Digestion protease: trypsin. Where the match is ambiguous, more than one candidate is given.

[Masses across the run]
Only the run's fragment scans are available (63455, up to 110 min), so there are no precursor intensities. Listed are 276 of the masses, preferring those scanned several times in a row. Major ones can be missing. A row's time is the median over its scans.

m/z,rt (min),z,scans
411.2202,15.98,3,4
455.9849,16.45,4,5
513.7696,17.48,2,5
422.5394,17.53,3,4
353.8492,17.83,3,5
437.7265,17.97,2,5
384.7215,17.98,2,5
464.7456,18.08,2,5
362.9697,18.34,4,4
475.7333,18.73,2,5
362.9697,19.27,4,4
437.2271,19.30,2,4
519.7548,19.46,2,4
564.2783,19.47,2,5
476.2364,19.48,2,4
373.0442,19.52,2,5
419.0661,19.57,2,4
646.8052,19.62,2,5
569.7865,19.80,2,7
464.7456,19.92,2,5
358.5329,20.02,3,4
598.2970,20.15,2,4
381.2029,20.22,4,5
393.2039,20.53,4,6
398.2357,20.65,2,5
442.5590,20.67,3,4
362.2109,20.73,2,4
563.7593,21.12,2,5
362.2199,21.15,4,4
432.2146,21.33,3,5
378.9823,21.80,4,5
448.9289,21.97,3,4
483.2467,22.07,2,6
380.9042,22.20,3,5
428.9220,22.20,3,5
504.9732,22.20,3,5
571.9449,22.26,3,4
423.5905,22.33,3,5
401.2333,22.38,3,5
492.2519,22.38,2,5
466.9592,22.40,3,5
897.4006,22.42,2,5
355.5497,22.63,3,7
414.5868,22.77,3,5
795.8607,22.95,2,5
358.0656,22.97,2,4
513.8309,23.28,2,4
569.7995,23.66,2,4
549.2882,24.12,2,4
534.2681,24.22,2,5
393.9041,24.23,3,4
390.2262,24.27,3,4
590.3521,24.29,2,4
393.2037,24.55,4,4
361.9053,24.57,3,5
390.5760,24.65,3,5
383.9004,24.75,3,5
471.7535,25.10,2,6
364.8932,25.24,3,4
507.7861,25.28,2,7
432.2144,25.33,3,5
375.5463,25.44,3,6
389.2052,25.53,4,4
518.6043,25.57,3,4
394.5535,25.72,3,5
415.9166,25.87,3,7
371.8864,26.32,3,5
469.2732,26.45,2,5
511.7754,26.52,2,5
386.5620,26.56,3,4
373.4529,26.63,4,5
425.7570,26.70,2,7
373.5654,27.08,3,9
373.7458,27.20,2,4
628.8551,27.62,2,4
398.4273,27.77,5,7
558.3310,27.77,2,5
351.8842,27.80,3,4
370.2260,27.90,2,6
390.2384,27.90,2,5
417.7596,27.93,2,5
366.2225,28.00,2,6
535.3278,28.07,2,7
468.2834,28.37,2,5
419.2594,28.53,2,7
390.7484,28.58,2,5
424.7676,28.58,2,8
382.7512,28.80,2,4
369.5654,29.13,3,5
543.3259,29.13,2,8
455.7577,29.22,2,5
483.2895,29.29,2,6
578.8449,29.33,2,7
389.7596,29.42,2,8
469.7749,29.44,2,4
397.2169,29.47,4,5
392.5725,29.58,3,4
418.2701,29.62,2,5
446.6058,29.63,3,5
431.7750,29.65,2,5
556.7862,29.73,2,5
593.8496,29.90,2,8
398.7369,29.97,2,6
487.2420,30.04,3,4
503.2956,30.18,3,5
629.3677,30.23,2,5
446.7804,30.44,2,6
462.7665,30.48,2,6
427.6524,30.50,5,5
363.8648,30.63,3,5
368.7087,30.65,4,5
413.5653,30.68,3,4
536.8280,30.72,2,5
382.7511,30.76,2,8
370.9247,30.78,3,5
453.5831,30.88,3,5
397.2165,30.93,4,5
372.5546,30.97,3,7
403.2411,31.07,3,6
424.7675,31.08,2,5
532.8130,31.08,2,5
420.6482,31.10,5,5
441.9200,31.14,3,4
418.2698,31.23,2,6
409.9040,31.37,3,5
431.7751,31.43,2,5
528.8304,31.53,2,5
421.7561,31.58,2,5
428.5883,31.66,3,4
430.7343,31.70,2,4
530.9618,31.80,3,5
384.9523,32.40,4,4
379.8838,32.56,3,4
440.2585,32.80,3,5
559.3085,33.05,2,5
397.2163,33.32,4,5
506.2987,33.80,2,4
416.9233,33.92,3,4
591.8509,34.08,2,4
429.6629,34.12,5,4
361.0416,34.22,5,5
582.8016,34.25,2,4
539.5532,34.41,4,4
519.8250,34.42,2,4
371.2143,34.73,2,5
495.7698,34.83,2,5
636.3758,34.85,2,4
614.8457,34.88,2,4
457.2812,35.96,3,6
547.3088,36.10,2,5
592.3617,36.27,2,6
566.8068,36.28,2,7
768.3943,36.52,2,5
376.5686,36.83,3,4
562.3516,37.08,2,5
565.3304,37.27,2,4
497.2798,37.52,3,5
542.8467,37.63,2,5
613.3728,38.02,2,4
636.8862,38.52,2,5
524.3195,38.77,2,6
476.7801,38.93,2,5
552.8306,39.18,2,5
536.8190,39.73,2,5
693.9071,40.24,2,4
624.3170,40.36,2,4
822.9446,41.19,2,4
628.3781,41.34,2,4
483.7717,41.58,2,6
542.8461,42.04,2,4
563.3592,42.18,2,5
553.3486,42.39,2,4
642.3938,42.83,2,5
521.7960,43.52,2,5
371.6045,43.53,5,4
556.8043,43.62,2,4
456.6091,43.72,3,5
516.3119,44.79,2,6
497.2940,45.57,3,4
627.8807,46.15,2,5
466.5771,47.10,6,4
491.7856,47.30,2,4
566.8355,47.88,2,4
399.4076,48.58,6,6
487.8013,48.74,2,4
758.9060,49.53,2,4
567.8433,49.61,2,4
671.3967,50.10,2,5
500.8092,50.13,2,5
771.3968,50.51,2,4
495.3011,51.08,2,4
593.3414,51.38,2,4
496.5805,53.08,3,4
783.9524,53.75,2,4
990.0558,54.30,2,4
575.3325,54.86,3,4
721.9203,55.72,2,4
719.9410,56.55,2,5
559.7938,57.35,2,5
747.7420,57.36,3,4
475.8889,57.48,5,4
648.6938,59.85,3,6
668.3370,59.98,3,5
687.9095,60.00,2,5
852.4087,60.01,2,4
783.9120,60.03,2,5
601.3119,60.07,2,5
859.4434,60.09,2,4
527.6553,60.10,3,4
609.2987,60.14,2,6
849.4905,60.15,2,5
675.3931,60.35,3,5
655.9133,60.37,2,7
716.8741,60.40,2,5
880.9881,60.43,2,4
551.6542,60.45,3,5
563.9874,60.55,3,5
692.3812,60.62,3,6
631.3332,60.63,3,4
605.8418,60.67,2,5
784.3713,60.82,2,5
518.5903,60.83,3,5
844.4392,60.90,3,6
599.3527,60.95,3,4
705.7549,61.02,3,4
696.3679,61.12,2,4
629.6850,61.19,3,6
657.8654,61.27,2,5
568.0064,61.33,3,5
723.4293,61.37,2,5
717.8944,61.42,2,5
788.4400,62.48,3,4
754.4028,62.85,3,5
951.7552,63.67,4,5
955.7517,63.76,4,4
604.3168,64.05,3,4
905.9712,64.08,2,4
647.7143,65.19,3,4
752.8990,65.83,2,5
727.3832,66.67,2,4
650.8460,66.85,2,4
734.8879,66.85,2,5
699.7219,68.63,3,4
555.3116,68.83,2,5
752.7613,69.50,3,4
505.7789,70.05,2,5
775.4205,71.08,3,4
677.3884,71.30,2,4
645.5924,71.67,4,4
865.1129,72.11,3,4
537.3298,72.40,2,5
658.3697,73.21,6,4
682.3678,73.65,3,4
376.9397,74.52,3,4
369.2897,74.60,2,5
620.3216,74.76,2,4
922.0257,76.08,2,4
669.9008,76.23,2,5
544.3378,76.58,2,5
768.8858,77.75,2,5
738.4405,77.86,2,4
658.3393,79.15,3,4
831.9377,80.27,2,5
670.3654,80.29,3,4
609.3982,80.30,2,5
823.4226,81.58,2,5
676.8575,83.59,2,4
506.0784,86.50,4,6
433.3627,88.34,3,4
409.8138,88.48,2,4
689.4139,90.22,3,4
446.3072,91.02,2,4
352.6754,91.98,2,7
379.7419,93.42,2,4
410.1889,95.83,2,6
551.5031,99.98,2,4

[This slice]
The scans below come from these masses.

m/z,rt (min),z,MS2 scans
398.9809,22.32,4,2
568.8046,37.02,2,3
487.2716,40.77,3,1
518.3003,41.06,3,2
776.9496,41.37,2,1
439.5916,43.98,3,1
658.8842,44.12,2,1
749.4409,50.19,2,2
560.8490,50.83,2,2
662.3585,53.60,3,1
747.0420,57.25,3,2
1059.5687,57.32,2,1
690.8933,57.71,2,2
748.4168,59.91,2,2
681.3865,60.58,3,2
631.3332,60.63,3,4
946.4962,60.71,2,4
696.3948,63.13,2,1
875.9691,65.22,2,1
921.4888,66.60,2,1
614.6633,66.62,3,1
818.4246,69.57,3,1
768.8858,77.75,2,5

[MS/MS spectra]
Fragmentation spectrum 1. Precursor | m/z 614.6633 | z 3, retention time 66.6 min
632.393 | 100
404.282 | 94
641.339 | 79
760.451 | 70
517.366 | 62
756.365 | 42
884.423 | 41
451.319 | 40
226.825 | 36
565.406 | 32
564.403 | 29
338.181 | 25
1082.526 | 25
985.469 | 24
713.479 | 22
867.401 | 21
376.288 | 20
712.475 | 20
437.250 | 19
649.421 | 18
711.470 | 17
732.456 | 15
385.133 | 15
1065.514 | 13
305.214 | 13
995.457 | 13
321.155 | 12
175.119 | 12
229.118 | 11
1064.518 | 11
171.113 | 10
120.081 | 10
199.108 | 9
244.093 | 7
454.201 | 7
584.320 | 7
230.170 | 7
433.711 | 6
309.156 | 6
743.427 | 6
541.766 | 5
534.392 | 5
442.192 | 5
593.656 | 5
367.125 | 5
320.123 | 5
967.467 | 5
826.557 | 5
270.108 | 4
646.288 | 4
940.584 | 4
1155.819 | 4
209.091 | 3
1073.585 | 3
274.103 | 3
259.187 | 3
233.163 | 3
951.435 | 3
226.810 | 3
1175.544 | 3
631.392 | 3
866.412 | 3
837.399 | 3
Marked peaks:
175.12,y(1) +R
338.18,y(2) +Y
437.25,y(3) +V
584.32,y(4) +F
641.34,y(5) +G
756.37,y(6) +D
884.42,y(7) +Q
985.47,y(8) +T
1082.53,y(9) +P
541.77,y(9)++
404.28,b(1) +[+304.2071]-V
517.37,b(2) +L
632.39,b(3) +D
760.45,b(4) +Q
321.16,y(2)-NH3
866.41,y(7)-H2O
867.40,y(7)-NH3
433.71,y(7)-H2O++
967.47,y(8)-H2O
1064.52,y(9)-H2O
743.43,b(4)-NH3
376.29,a(1)
732.46,a(4)
171.11,int(PT-CO)
199.11,int(PT)
229.12,int(LD)
244.09,int(DQ)
320.12,int(DGF)
442.19,int(DQPT)
120.08,imm(F)
305.21,whole tag
1065.51,y(9)-H2O iso1
Suggested sequence: [+304.2071]-VLDQPTQDGFVYR [0.99]

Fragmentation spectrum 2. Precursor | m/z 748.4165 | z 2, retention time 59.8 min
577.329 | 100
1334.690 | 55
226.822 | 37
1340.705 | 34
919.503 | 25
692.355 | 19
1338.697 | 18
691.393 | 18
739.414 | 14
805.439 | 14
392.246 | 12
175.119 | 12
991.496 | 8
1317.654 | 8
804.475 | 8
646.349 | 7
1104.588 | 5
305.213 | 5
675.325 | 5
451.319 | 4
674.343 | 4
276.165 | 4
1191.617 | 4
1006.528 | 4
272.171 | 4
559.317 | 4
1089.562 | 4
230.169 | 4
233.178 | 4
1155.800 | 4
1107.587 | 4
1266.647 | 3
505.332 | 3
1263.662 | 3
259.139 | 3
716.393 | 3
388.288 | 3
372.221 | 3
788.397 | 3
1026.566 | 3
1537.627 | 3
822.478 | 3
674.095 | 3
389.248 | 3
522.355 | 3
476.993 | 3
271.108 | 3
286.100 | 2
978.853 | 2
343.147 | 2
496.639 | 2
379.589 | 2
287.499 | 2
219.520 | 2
Marked peaks:
175.12,y(1) +R
276.17,y(2) +T
389.25,y(3) +L
577.33,y(5) +ST
692.36,y(6) +N[+0.9840]
805.44,y(7) +L
991.50,y(9) +GE
1104.59,y(10) +L
392.25,b(1) +[+304.2071]-S
505.33,b(2) +L
691.39,b(4) +GE
804.48,b(5) +L
919.50,b(6) +N[+0.9840]
1006.53,b(7) +S
1107.59,b(8) +T
259.14,y(2)-NH3
372.22,y(3)-NH3
559.32,y(5)-H2O
674.34,y(6)-H2O
675.33,y(6)-NH3
1089.56,b(8)-H2O
739.41,parent-H2O++
305.21,whole tag
Suggested sequence: [+304.2071]-SLGELN[+0.9840]STLTR [0.99]

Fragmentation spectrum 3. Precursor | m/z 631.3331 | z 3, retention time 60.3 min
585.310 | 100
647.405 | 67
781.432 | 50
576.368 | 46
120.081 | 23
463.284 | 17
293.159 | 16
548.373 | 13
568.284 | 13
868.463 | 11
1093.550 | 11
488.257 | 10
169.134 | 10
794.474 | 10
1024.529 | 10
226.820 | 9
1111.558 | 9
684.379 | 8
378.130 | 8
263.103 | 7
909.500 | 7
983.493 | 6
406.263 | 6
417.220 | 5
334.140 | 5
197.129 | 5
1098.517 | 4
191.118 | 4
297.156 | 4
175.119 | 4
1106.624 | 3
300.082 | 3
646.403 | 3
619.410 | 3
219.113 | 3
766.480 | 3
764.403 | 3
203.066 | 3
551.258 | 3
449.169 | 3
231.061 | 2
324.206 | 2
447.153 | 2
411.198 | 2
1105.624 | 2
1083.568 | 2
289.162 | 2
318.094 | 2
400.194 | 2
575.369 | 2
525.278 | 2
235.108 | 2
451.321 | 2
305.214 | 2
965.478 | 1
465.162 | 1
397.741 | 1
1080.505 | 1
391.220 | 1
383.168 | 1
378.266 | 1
Marked peaks:
175.12,y(1) +R
289.16,y(2) +N
417.22,y(3) +Q
488.26,y(4) +A
585.31,y(5) +P
293.16,y(5)++
684.38,y(6) +V
781.43,y(7) +P
391.22,y(7)++
868.46,y(8) +S
983.49,y(9) +D
1098.52,y(10) +D
406.26,b(1) +[+304.2071]-T
463.28,b(2) +G
576.37,b(3) +I
647.41,b(4) +A
794.47,b(5) +F
909.50,b(6) +D
1024.53,b(7) +D
1111.56,b(8) +S
400.19,y(3)-NH3
568.28,y(5)-NH3
764.40,y(7)-NH3
965.48,y(9)-H2O
1080.51,y(10)-H2O
1093.55,b(8)-H2O
378.27,a(1)
548.37,a(3)
619.41,a(4)
766.48,a(5)
1083.57,a(8)
169.13,int(PV-CO)
191.12,int(AF-CO)
197.13,int(PV)
203.07,int(DS)
219.11,int(AF)
231.06,int(DD)
235.11,int(FD-CO)
263.10,int(FD)
297.16,int(PAQ)
300.08,int(DDS-H2O)
318.09,int(DDS)
334.14,int(AFD)
378.13,int(FDD)
411.20,int(PAQN)
449.17,int(AFDD)
465.16,int(FDDS)
120.08,imm(F)
305.21,whole tag
Suggested sequence: [+304.2071]-TGIAFDDSPVPAQNR [0.99]

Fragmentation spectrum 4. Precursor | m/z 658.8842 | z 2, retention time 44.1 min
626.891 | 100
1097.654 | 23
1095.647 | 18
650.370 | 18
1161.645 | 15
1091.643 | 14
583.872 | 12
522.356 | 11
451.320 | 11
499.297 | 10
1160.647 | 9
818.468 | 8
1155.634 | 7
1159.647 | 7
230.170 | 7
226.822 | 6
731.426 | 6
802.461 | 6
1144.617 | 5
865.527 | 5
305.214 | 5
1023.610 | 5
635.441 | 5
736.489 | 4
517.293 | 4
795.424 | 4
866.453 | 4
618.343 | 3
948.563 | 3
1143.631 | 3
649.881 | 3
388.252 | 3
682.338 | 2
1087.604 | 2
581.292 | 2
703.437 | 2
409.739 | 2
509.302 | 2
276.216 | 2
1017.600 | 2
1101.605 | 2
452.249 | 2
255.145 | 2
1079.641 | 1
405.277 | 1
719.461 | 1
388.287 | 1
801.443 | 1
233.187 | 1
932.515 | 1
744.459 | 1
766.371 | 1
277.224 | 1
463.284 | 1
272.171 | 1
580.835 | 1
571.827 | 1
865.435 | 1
Marked peaks:
272.17,y(2) +PR
499.30,y(4) +NL
703.44,b(3) +[+304.2071]-RLE
818.47,b(4) +D
409.74,b(4)++
932.52,b(5) +N
571.83,b(7)++ +LP
255.15,y(2)-NH3
801.44,b(4)-NH3
649.88,parent-H2O++
650.37,parent-NH3++
305.21,whole tag
Suggested sequence: [+304.2071]-RLEDNLPR [0.90]

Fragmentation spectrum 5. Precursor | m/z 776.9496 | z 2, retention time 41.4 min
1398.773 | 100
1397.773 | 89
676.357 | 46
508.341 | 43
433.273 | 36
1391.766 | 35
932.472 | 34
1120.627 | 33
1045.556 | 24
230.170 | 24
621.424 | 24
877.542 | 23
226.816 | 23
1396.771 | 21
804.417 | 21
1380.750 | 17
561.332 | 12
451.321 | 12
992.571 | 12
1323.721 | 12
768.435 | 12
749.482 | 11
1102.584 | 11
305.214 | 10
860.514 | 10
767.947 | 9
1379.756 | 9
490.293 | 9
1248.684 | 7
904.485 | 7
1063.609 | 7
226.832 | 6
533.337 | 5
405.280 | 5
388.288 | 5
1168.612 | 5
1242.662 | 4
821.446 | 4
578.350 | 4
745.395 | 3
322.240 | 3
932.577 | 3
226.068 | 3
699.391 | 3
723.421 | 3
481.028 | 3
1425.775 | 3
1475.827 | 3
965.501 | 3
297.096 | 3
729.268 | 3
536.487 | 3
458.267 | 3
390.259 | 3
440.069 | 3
Marked peaks:
451.32,y(1) +K[+304.2071]
508.34,y(2) +G
621.42,y(3) +L
749.48,y(4) +Q
877.54,y(5) +Q
992.57,y(6) +D
1063.61,y(7) +A
1120.63,y(8) +G
433.27,b(1) +[+304.2071]-Q
490.29,b(2) +G
561.33,b(3) +A
676.36,b(4) +D
804.42,b(5) +Q
932.47,b(6) +Q
1045.56,b(7) +L
1102.58,b(8) +G
860.51,y(5)-NH3
405.28,a(1)
533.34,a(3)
904.49,a(6)
767.95,parent-H2O++
768.44,parent-NH3++
305.21,whole tag
Suggested sequence: [+304.2071]-QGADQQLGK[+304.2071] [0.99]

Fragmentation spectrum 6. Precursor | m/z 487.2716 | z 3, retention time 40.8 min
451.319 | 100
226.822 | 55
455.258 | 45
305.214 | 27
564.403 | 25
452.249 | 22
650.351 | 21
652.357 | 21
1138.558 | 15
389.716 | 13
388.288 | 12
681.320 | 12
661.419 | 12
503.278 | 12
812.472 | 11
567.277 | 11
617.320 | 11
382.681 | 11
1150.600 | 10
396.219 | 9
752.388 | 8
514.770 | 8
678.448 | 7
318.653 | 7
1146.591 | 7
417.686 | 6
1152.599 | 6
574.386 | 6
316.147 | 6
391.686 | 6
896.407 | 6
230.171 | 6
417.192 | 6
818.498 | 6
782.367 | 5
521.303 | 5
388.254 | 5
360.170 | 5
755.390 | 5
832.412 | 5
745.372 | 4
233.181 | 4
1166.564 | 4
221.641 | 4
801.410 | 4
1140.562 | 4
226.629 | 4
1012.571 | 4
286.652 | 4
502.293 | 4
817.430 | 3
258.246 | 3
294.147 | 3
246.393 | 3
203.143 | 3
Marked peaks:
451.32,y(1) +K[+304.2071]
564.40,y(2) +L
678.45,y(3) +N
452.25,b(1) +[+304.2071]-M[+15.9949]
567.28,b(2) +D
681.32,b(3) +N
782.37,b(4) +T
896.41,b(5) +N
661.42,y(3)-NH3
503.28,b(2)-CH4SO
617.32,b(3)-CH4SO
832.41,b(5)-CH4SO
305.21,whole tag
Suggested sequence: [+304.2071]-M[+15.9949]DNTNLK[+304.2071] [0.99]

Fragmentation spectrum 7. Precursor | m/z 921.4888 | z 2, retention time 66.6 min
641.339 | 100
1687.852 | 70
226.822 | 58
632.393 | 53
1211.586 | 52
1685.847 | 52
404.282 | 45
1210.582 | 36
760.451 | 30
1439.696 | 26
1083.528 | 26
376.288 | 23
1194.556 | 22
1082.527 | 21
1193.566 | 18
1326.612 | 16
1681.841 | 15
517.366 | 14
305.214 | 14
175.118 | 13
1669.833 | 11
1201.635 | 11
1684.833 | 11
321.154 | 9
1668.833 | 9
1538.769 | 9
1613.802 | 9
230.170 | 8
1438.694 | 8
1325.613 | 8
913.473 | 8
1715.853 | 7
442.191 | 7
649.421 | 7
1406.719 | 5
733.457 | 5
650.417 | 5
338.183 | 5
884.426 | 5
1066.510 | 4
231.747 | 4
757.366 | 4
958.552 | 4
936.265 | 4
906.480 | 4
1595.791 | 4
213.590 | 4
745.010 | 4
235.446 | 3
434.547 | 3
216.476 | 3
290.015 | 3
Same neutral mass as scan 1, at another charge and at about the same time. Shared peaks include scan 1's b(2), b(3), b(4), y(1), y(2), y(5), y(7) and y(9).
Marked peaks:
175.12,y(1) +R
338.18,y(2) +Y
641.34,y(5) +GFV
884.43,y(7) +QD
1082.53,y(9) +PT
1210.58,y(10) +Q
1325.61,y(11) +D
1438.69,y(12) +L
404.28,b(1) +[+304.2071]-V
517.37,b(2) +L
632.39,b(3) +D
760.45,b(4) +Q
958.55,b(6) +PT
1201.64,b(8) +QD
321.15,y(2)-NH3
1193.57,y(10)-NH3
376.29,a(1)
442.19,int(DQPT)
305.21,whole tag
1083.53,y(9) iso1
1211.59,y(10) iso1
Suggested sequence: [+304.2071]-VLDQPTQDGFVYR [0.99]

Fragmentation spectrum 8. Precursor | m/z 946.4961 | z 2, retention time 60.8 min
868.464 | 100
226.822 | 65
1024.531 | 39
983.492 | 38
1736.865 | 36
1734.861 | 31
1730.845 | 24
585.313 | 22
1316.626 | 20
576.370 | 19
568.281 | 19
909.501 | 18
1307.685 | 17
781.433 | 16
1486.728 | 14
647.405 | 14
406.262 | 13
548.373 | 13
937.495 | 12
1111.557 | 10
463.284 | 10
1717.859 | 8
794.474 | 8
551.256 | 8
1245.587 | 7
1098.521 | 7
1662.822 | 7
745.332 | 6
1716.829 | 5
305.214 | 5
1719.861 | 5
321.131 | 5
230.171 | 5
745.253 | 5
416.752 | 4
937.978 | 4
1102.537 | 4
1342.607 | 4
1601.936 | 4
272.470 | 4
Same neutral mass as scan 3, in a different charge state and at about the same time. Shared peaks include that scan's b(6), b(7), b(8), y(5), y(7), y(8), y(9) and y(10).
Marked peaks:
585.31,y(5)
781.43,y(7) +PV
868.46,y(8) +S
983.49,y(9) +D
1098.52,y(10) +D
1245.59,y(11) +F
1316.63,y(12) +A
1486.73,y(14) +GI
406.26,b(1) +[+304.2071]-T
463.28,b(2) +G
576.37,b(3) +I
647.41,b(4) +A
794.47,b(5) +F
909.50,b(6) +D
1024.53,b(7) +D
1111.56,b(8) +S
1307.69,b(10) +PV
568.28,y(5)-NH3
548.37,a(3)
937.50,parent-H2O++
937.98,parent-NH3++
305.21,whole tag
Suggested sequence: [+304.2071]-TGIAFDDSPVPAQNR [0.99]

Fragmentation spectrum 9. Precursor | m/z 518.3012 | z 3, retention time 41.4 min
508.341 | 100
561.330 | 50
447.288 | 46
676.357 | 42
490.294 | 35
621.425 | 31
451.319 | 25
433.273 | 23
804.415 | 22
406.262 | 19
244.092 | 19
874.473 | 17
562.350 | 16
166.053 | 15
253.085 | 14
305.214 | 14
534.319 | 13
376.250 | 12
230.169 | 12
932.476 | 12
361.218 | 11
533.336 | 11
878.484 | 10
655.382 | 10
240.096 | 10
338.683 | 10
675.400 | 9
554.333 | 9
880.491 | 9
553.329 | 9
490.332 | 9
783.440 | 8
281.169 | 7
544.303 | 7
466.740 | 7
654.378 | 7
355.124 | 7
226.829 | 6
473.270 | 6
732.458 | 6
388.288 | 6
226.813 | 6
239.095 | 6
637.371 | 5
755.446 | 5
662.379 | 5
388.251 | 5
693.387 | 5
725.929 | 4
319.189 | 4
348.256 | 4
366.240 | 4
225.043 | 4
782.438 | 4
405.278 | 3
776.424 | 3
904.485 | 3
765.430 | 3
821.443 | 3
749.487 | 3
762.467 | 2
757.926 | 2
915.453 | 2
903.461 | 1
The same neutral mass as scan 5, in a different charge state and at about the same time. Recurring here: scan 5's b(3), b(4), b(5), b(6), y(1), y(2), y(3) and y(4).
Marked peaks:
451.32,y(1) +K[+304.2071]
508.34,y(2) +G
621.43,y(3) +L
749.49,y(4) +Q
433.27,b(1) +[+304.2071]-Q
490.29,b(2) +G
561.33,b(3) +A
676.36,b(4) +D
804.42,b(5) +Q
932.48,b(6) +Q
490.33,y(2)-H2O
732.46,y(4)-NH3
473.27,b(2)-NH3
544.30,b(3)-NH3
915.45,b(6)-NH3
405.28,a(1)
533.34,a(3)
776.42,a(5)
904.49,a(6)
244.09,int(DQ)
305.21,whole tag
Suggested sequence: [+304.2071]-QGADQQLGK[+304.2071] [0.99]

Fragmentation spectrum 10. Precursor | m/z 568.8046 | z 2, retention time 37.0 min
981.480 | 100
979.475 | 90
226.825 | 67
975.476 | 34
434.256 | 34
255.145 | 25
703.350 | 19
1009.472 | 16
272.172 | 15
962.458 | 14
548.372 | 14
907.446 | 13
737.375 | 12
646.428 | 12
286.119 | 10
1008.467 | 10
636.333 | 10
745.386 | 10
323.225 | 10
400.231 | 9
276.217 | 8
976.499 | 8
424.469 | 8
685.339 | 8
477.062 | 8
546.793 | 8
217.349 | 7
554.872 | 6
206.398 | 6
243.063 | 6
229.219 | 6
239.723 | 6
Marked peaks: no ion series assigned
Suggested sequence: no confident match

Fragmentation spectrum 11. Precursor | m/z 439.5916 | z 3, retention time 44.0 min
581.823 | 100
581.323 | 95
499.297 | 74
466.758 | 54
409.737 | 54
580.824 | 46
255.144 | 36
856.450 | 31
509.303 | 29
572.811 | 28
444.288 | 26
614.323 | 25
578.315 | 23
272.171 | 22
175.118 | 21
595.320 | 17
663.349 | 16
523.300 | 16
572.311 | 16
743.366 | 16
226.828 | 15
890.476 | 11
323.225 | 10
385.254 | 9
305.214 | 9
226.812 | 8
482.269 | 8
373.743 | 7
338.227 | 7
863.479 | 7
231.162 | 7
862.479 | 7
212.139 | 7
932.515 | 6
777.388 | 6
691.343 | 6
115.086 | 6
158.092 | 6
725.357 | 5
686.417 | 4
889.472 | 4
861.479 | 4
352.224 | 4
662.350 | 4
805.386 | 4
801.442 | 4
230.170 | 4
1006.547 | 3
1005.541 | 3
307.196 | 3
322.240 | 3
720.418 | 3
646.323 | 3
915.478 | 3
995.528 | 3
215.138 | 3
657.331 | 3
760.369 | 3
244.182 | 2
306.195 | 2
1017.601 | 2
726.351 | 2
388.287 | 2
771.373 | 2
The same neutral mass as scan 4, at another charge and at about the same time. Recurring here: scan 4's b(4)++, b(5), y(2) and y(4).
Marked peaks:
175.12,y(1) +R
272.17,y(2) +P
385.25,y(3) +L
499.30,y(4) +N
614.32,y(5) +D
743.37,y(6) +E
856.45,y(7) +L
231.16,b(1)++ +[+304.2071]-R
352.22,b(3)++ +LE
409.74,b(4)++ +D
932.52,b(5) +N
466.76,b(5)++
523.30,b(6)++ +L
158.09,y(1)-NH3
255.14,y(2)-NH3
482.27,y(4)-NH3
725.36,y(6)-H2O
686.42,b(3)-NH3
801.44,b(4)-NH3
915.48,b(5)-NH3
305.21,whole tag
Suggested sequence: [+304.2071]-RLEDNLPR [0.99]

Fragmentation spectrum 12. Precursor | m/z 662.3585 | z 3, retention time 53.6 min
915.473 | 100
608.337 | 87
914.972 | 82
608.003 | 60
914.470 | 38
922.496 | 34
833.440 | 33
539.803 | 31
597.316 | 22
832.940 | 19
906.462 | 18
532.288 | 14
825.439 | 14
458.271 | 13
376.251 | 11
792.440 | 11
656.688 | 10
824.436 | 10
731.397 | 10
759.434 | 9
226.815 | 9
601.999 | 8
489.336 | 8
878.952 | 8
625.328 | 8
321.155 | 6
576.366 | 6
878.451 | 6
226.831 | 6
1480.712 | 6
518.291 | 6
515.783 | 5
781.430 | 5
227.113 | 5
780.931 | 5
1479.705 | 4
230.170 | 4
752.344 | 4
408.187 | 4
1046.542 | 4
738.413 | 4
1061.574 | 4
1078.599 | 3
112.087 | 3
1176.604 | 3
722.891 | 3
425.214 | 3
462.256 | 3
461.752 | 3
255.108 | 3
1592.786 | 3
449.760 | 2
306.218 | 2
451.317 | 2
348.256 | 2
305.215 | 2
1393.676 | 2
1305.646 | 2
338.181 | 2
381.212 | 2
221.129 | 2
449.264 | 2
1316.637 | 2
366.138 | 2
Marked peaks:
338.18,y(2) +RY
425.21,y(3) +S
625.33,y(5) +TV
738.41,y(6) +L
825.44,y(7) +S
922.50,y(8) +P
461.75,y(8)++
1078.60,y(9) +R
539.80,y(9)++
597.32,y(10)++ +D
376.25,b(1) +[+304.2071]-A
489.34,b(2) +I
576.37,b(3) +S
792.44,b(5) +SE
532.29,b(7)++ +DR
731.40,b(11)++
780.93,b(12)++ +V
321.16,y(2)-NH3
408.19,y(3)-NH3
1061.57,y(9)-NH3
1176.60,y(10)-NH3
1305.65,y(11)-NH3
1479.71,y(13)-NH3
1592.79,y(14)-NH3
1046.54,b(7)-NH3
348.26,a(1)
656.69,parent-NH3+++
112.09,imm(R-NH3)
305.22,whole tag
462.26,y(8)++ iso1
781.43,b(12)++ iso1
1480.71,y(13)-NH3 iso1
Suggested sequence: [+304.2071]-AISSEDRPSLTVSRY [0.99]

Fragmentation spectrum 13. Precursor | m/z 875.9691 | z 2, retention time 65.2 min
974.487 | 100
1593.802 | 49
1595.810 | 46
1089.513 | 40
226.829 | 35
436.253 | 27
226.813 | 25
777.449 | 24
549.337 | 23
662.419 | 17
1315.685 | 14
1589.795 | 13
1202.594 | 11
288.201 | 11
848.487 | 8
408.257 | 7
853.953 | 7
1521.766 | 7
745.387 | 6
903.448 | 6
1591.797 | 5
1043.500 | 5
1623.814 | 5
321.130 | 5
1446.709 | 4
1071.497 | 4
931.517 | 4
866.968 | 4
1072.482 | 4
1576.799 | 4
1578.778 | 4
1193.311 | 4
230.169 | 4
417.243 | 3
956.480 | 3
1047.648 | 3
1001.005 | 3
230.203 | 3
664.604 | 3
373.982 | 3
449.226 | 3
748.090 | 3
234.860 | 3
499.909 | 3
Marked peaks:
288.20,y(2) +LR
417.24,y(3) +E
903.45,y(7)
974.49,y(8) +A
1089.51,y(9) +N[+0.9840]
1202.59,y(10) +I
1315.69,y(11) +L
436.25,b(1) +[+304.2071]-M
549.34,b(2) +L
662.42,b(3) +I
777.45,b(4) +N[+0.9840]
848.49,b(5) +A
1576.80,b(11)
956.48,y(8)-H2O
1071.50,y(9)-H2O
1072.48,y(9)-NH3
931.52,b(6)-H2O
1446.71,b(10)-NH3
408.26,a(1)
866.97,parent-H2O++
Suggested sequence: [+304.2071]-MLIN[+0.9840]ATQQEELR [0.99]

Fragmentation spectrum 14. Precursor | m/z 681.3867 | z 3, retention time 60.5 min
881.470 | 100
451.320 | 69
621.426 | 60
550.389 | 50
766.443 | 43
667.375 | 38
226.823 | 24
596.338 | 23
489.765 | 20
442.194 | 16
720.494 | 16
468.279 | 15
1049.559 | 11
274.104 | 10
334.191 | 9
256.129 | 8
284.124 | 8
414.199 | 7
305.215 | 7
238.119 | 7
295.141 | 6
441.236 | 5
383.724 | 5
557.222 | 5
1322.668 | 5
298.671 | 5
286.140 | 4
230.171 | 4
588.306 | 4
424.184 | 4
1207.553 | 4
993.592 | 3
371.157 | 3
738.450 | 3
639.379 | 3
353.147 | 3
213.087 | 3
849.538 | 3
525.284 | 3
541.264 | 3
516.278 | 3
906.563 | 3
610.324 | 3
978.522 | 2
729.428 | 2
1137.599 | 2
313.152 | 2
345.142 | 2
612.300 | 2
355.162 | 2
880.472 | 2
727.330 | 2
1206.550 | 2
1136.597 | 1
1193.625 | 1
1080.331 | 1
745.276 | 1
Marked peaks:
451.32,y(1) +K[+304.2071]
550.39,y(2) +V
621.43,y(3) +A
720.49,y(4) +V
849.54,y(5) +E
906.56,y(6) +G
993.59,y(7) +S
468.28,b(1) +[+304.2071]-Y
596.34,b(2) +Q
667.38,b(3) +A
766.44,b(4) +V
881.47,b(5) +D
978.52,b(6) +P
1049.56,b(7) +A
1136.60,b(8) +S
1322.67,b(10) +GE
639.38,a(3)
738.45,a(4)
213.09,int(DP)
238.12,int(PAS-H2O)
256.13,int(PAS)
274.10,int(SGE)
284.12,int(DPA)
286.14,int(AVD)
313.15,int(PASG)
345.14,int(ASGE)
371.16,int(DPAS)
414.20,int(QAVD)
442.19,int(PASGE)
541.26,int(PASGEV)
305.22,whole tag
Suggested sequence: [+304.2071]-YQAVDPASGEVAVK[+304.2071] [0.99]

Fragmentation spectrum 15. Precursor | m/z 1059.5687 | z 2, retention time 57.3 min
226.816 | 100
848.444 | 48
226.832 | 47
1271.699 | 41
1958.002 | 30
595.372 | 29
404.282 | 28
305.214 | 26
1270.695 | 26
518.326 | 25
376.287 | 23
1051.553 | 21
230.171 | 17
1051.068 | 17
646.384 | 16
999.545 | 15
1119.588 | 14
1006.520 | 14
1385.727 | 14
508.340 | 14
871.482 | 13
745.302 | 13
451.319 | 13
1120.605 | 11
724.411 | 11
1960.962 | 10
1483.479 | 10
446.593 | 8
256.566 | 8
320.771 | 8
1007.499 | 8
Marked peaks:
451.32,y(1) +K[+304.2071]
508.34,y(2) +G
595.37,y(3) +S
724.41,y(4) +E
871.48,y(5) +F
999.55,y(6) +Q
1270.70,y(9) +GTI
1385.73,y(10) +N[+0.9840]
404.28,b(1) +[+304.2071]-V
518.33,b(2) +N
646.38,b(3) +Q
848.44,b(5) +SN[+0.9840]
1006.52,b(7) +GT
1119.59,b(8) +I
376.29,a(1)
305.21,whole tag
Suggested sequence: [+304.2071]-VNQSN[+0.9840]GTIQFESGK[+304.2071] [0.99]

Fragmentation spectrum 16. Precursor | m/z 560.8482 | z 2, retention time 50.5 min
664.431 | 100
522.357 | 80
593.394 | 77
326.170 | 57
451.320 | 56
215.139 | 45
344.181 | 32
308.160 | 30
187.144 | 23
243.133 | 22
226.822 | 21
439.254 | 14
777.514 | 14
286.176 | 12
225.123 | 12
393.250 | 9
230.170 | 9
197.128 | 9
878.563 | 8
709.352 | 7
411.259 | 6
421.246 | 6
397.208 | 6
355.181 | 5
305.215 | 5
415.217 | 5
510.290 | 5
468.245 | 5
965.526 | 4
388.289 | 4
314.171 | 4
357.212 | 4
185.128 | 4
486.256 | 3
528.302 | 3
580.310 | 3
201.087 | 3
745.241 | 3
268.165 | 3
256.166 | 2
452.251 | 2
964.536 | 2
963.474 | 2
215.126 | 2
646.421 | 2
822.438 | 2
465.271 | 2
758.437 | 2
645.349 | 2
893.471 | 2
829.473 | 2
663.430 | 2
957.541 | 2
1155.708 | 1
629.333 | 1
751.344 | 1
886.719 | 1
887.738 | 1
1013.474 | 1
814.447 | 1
Marked peaks:
451.32,y(1) +K[+304.2071]
522.36,y(2) +A
593.39,y(3) +A
664.43,y(4) +A
777.51,y(5) +I
878.56,y(6) +T
243.13,b(2) +EI
344.18,b(3) +T
528.30,b(5) +IA
646.42,y(4)-H2O
225.12,b(2)-H2O
326.17,b(3)-H2O
439.25,b(4)-H2O
510.29,b(5)-H2O
215.14,a(2)
185.13,int(IA)
256.17,int(IAA)
268.17,int(TIA-H2O)
286.18,int(TIA)
357.21,int(TIAA)
305.22,whole tag
Suggested sequence: EITIAAAK[+304.2071] [0.99]

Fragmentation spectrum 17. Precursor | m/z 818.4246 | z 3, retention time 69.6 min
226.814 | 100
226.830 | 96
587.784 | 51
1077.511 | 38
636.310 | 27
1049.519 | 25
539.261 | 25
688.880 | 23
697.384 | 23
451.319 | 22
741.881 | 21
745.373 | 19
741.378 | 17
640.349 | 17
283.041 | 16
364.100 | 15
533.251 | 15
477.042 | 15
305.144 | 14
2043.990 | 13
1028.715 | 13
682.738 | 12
Marked peaks:
451.32,y(1) +K[+304.2071]
697.38,y(3) +MD
640.35,y(8)++
688.88,y(9)++ +P
1077.51,b(7)
539.26,b(7)++
587.78,b(8)++ +P
636.31,b(9)++ +P
741.38,b(11)++ +PL
1049.52,a(7)
741.88,b(11)++ iso1
Suggested sequence: [+304.2071]-DRDEEGAPPPLFQMDK[+304.2071] [0.90]

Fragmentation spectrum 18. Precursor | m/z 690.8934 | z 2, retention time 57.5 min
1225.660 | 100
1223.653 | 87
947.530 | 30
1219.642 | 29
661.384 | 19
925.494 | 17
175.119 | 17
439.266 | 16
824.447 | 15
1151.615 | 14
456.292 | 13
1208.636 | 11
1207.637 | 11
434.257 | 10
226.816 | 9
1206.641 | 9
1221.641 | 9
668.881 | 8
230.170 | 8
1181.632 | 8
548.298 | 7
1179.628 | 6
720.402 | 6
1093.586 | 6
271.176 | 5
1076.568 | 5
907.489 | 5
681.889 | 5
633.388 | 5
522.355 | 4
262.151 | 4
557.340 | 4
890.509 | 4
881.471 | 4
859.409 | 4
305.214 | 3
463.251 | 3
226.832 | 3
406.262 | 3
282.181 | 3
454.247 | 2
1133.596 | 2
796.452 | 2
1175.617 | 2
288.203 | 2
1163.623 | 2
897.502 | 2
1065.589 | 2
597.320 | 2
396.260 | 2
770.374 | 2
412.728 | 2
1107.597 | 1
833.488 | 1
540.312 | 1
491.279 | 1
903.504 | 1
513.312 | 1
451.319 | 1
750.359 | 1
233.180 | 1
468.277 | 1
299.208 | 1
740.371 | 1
Marked peaks:
175.12,y(1) +R
288.20,y(2) +L
456.29,y(4) +PA
557.34,y(5) +T
720.40,y(6) +Y
833.49,y(7) +I
890.51,y(8) +G
947.53,y(9) +G
434.26,b(1) +[+304.2071]-E
491.28,b(2) +G
548.30,b(3) +G
661.38,b(4) +I
824.45,b(5) +Y
925.49,b(6) +T
1093.59,b(8) +PA
271.18,y(2)-NH3
439.27,y(4)-NH3
540.31,y(5)-NH3
907.49,b(6)-H2O
406.26,a(1)
633.39,a(4)
796.45,a(5)
897.50,a(6)
1065.59,a(8)
681.89,parent-H2O++
282.18,int(PAL)
305.21,whole tag
Suggested sequence: [+304.2071]-EGGIYTPALR [0.99]

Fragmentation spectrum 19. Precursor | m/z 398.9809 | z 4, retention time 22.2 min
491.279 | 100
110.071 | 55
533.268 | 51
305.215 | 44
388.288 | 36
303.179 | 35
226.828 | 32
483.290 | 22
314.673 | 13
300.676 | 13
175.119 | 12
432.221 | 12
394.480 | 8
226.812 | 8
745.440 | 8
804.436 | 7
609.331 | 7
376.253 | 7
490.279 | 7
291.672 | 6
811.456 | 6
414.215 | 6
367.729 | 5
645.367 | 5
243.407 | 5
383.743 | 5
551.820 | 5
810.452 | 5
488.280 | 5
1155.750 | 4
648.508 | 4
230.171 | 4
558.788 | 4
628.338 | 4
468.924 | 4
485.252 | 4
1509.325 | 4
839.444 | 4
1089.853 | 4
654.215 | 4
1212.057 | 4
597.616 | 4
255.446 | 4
Marked peaks:
175.12,y(1) +R
303.18,y(2) +Q
432.22,y(3) +E
533.27,y(4) +T
483.29,y(5)++ +K[+304.2071]
551.82,y(6)++ +H
609.33,y(7)++ +D
376.25,b(1) +[+304.2071]-A
491.28,b(2) +D
628.34,b(3) +H
314.67,b(3)++
414.22,y(3)-H2O
394.48,parent-H2O++++
110.07,imm(H)
305.22,whole tag
Suggested sequence: [+304.2071]-ADHK[+304.2071]TEQR [0.99]

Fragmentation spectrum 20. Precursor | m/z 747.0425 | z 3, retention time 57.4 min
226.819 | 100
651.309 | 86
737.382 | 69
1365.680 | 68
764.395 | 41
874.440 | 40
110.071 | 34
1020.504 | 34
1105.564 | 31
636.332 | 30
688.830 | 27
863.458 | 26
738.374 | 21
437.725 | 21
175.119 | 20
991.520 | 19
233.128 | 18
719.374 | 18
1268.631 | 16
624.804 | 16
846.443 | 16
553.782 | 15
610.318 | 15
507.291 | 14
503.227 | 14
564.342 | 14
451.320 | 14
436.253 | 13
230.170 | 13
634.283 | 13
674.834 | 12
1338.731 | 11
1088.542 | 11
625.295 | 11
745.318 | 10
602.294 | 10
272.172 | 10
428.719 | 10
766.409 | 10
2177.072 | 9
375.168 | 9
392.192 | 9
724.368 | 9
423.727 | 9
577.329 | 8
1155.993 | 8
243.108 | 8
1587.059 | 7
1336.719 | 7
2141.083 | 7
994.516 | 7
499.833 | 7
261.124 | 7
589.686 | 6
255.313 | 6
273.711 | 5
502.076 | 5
Marked peaks:
175.12,y(1) +R
651.31,y(5)
764.40,y(6) +I
863.46,y(7) +V
991.52,y(8) +Q
1105.56,y(9) +N
1268.63,y(10) +Y
1365.68,y(11) +P
436.25,b(1) +[+304.2071]-M
507.29,b(2) +A
636.33,b(3) +E
737.38,b(4) +T
874.44,b(5) +H
437.73,b(5)++
624.80,b(8)++ +PYN
688.83,b(9)++ +Q
738.37,b(10)++ +V
634.28,y(5)-NH3
846.44,y(7)-NH3
1088.54,y(9)-NH3
674.83,y(11)-NH3++
719.37,b(4)-H2O
428.72,b(5)-H2O++
233.13,int(PY-CO)
243.11,int(NQ)
261.12,int(PY)
375.17,int(PYN)
503.23,int(PYNQ)
602.29,int(PYNQV)
110.07,imm(H)
Suggested sequence: [+304.2071]-MAETHPYNQVIPYTDR [0.99]

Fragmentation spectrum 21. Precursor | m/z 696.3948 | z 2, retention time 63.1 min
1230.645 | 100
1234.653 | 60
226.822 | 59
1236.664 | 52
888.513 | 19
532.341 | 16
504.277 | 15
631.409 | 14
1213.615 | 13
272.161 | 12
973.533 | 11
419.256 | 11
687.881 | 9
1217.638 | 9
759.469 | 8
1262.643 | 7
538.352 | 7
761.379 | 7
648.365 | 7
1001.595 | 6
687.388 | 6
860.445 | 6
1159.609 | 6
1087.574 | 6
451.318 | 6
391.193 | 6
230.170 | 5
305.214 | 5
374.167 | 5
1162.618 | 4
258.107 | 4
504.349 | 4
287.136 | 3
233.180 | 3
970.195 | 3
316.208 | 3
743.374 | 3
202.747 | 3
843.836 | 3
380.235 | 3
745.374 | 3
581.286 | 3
Marked peaks:
391.19,y(3) +SER
504.28,y(4) +I
761.38,y(6) +QE
860.45,y(7) +V
973.53,y(8) +L
419.26,b(1) +[+304.2071]-N
532.34,b(2) +L
631.41,b(3) +V
759.47,b(4) +Q
888.51,b(5) +E
1001.60,b(6) +I
287.14,y(2)-NH3
374.17,y(3)-NH3
743.37,y(6)-H2O
504.35,a(2)
687.39,parent-H2O++
687.88,parent-NH3++
305.21,whole tag
Suggested sequence: [+304.2071]-NLVQEISER [0.99]

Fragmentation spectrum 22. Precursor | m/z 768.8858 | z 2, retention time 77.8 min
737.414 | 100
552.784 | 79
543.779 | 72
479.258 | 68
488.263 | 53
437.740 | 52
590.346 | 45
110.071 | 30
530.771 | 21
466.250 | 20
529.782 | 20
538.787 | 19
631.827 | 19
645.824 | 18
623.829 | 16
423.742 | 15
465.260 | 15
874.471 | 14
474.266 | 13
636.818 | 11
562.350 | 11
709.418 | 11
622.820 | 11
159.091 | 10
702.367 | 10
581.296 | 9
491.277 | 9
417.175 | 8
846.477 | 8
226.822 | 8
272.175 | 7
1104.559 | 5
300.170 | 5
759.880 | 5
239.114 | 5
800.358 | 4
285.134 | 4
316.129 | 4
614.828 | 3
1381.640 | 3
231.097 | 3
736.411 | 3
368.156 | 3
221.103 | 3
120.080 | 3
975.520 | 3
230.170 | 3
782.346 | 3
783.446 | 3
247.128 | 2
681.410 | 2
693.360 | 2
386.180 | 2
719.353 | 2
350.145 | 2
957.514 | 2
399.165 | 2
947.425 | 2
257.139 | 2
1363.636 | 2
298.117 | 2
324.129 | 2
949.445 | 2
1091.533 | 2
Marked peaks:
247.13,y(2) +LD
800.36,y(6)
947.43,y(7) +F
491.28,b(2) +[+304.2071]-EG
590.35,b(3) +V
737.41,b(4) +F
874.47,b(5) +H
437.74,b(5)++
975.52,b(6) +T
488.26,b(6)++
1104.56,b(7) +E
552.78,b(7)++
645.82,b(8)++ +W
702.37,b(9)++ +L
782.35,y(6)-H2O
957.51,b(6)-H2O
479.26,b(6)-H2O++
543.78,b(7)-H2O++
636.82,b(8)-H2O++
693.36,b(9)-H2O++
562.35,a(3)
709.42,a(4)
846.48,a(5)
759.88,parent-H2O++
221.10,int(HT-H2O)
231.10,int(TE)
239.11,int(HT)
257.14,int(FH-CO)
272.18,int(WL-CO)
285.13,int(FH)
298.12,int(EW-H2O)
300.17,int(WL)
316.13,int(EW)
350.15,int(HTE-H2O)
368.16,int(HTE)
386.18,int(FHT)
399.17,int(TEW-H2O)
417.18,int(TEW)
110.07,imm(H)
120.08,imm(F)
159.09,imm(W)
Suggested sequence: [+304.2071]-EGVFHTEWLD [0.99]

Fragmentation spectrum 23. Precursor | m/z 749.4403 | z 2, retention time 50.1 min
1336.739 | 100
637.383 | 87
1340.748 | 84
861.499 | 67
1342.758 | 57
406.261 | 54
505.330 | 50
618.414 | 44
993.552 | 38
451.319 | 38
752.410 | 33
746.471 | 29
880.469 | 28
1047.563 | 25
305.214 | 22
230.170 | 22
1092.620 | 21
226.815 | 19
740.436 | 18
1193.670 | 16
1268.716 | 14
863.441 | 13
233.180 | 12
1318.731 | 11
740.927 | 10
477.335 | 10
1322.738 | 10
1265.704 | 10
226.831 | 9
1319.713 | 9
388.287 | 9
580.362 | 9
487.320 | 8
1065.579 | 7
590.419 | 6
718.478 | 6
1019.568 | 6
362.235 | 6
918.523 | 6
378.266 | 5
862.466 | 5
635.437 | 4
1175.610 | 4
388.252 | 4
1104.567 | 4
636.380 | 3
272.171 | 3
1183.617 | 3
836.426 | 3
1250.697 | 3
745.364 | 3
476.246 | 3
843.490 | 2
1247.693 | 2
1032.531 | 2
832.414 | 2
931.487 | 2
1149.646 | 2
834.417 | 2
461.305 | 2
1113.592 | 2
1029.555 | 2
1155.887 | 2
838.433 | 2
Marked peaks:
451.32,y(1) +K[+304.2071]
580.36,y(2) +E
637.38,y(3) +G
752.41,y(4) +D
880.47,y(5) +Q
993.55,y(6) +L
1092.62,y(7) +V
406.26,b(1) +[+304.2071]-T
505.33,b(2) +V
618.41,b(3) +L
746.47,b(4) +Q
861.50,b(5) +D
918.52,b(6) +G
1047.56,b(7) +E
862.47,y(5)-H2O
863.44,y(5)-NH3
487.32,b(2)-H2O
843.49,b(5)-H2O
1029.56,b(7)-H2O
378.27,a(1)
477.34,a(2)
590.42,a(3)
718.48,a(4)
1019.57,a(7)
740.44,parent-H2O++
740.93,parent-NH3++
305.21,whole tag
Suggested sequence: [+304.2071]-TVLQDGEK[+304.2071] [0.99]

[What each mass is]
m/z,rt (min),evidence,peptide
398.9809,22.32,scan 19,[+304.2071]-ADHK[+304.2071]TEQR
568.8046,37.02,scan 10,unassigned
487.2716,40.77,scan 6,[+304.2071]-M[+15.9949]DNTNLK[+304.2071]
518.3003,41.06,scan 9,[+304.2071]-QGADQQLGK[+304.2071]
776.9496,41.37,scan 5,[+304.2071]-QGADQQLGK[+304.2071]
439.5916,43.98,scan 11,[+304.2071]-RLEDNLPR
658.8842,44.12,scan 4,[+304.2071]-RLEDNLPR
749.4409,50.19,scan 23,[+304.2071]-TVLQDGEK[+304.2071]
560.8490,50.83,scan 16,EITIAAAK[+304.2071]
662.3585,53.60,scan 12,[+304.2071]-AISSEDRPSLTVSRY
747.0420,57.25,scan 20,[+304.2071]-MAETHPYNQVIPYTDR
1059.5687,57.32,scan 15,[+304.2071]-VNQSN[+0.9840]GTIQFESGK[+304.2071]
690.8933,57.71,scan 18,[+304.2071]-EGGIYTPALR
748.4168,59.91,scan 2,[+304.2071]-SLGELN[+0.9840]STLTR
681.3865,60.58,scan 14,[+304.2071]-YQAVDPASGEVAVK[+304.2071]
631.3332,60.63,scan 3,[+304.2071]-TGIAFDDSPVPAQNR
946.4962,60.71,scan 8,[+304.2071]-TGIAFDDSPVPAQNR
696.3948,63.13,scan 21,[+304.2071]-NLVQEISER
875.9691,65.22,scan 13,[+304.2071]-MLIN[+0.9840]ATQQEELR
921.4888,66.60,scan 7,[+304.2071]-VLDQPTQDGFVYR
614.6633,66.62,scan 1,[+304.2071]-VLDQPTQDGFVYR
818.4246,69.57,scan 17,[+304.2071]-DRDEEGAPPPLFQMDK[+304.2071]
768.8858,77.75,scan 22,[+304.2071]-EGVFHTEWLD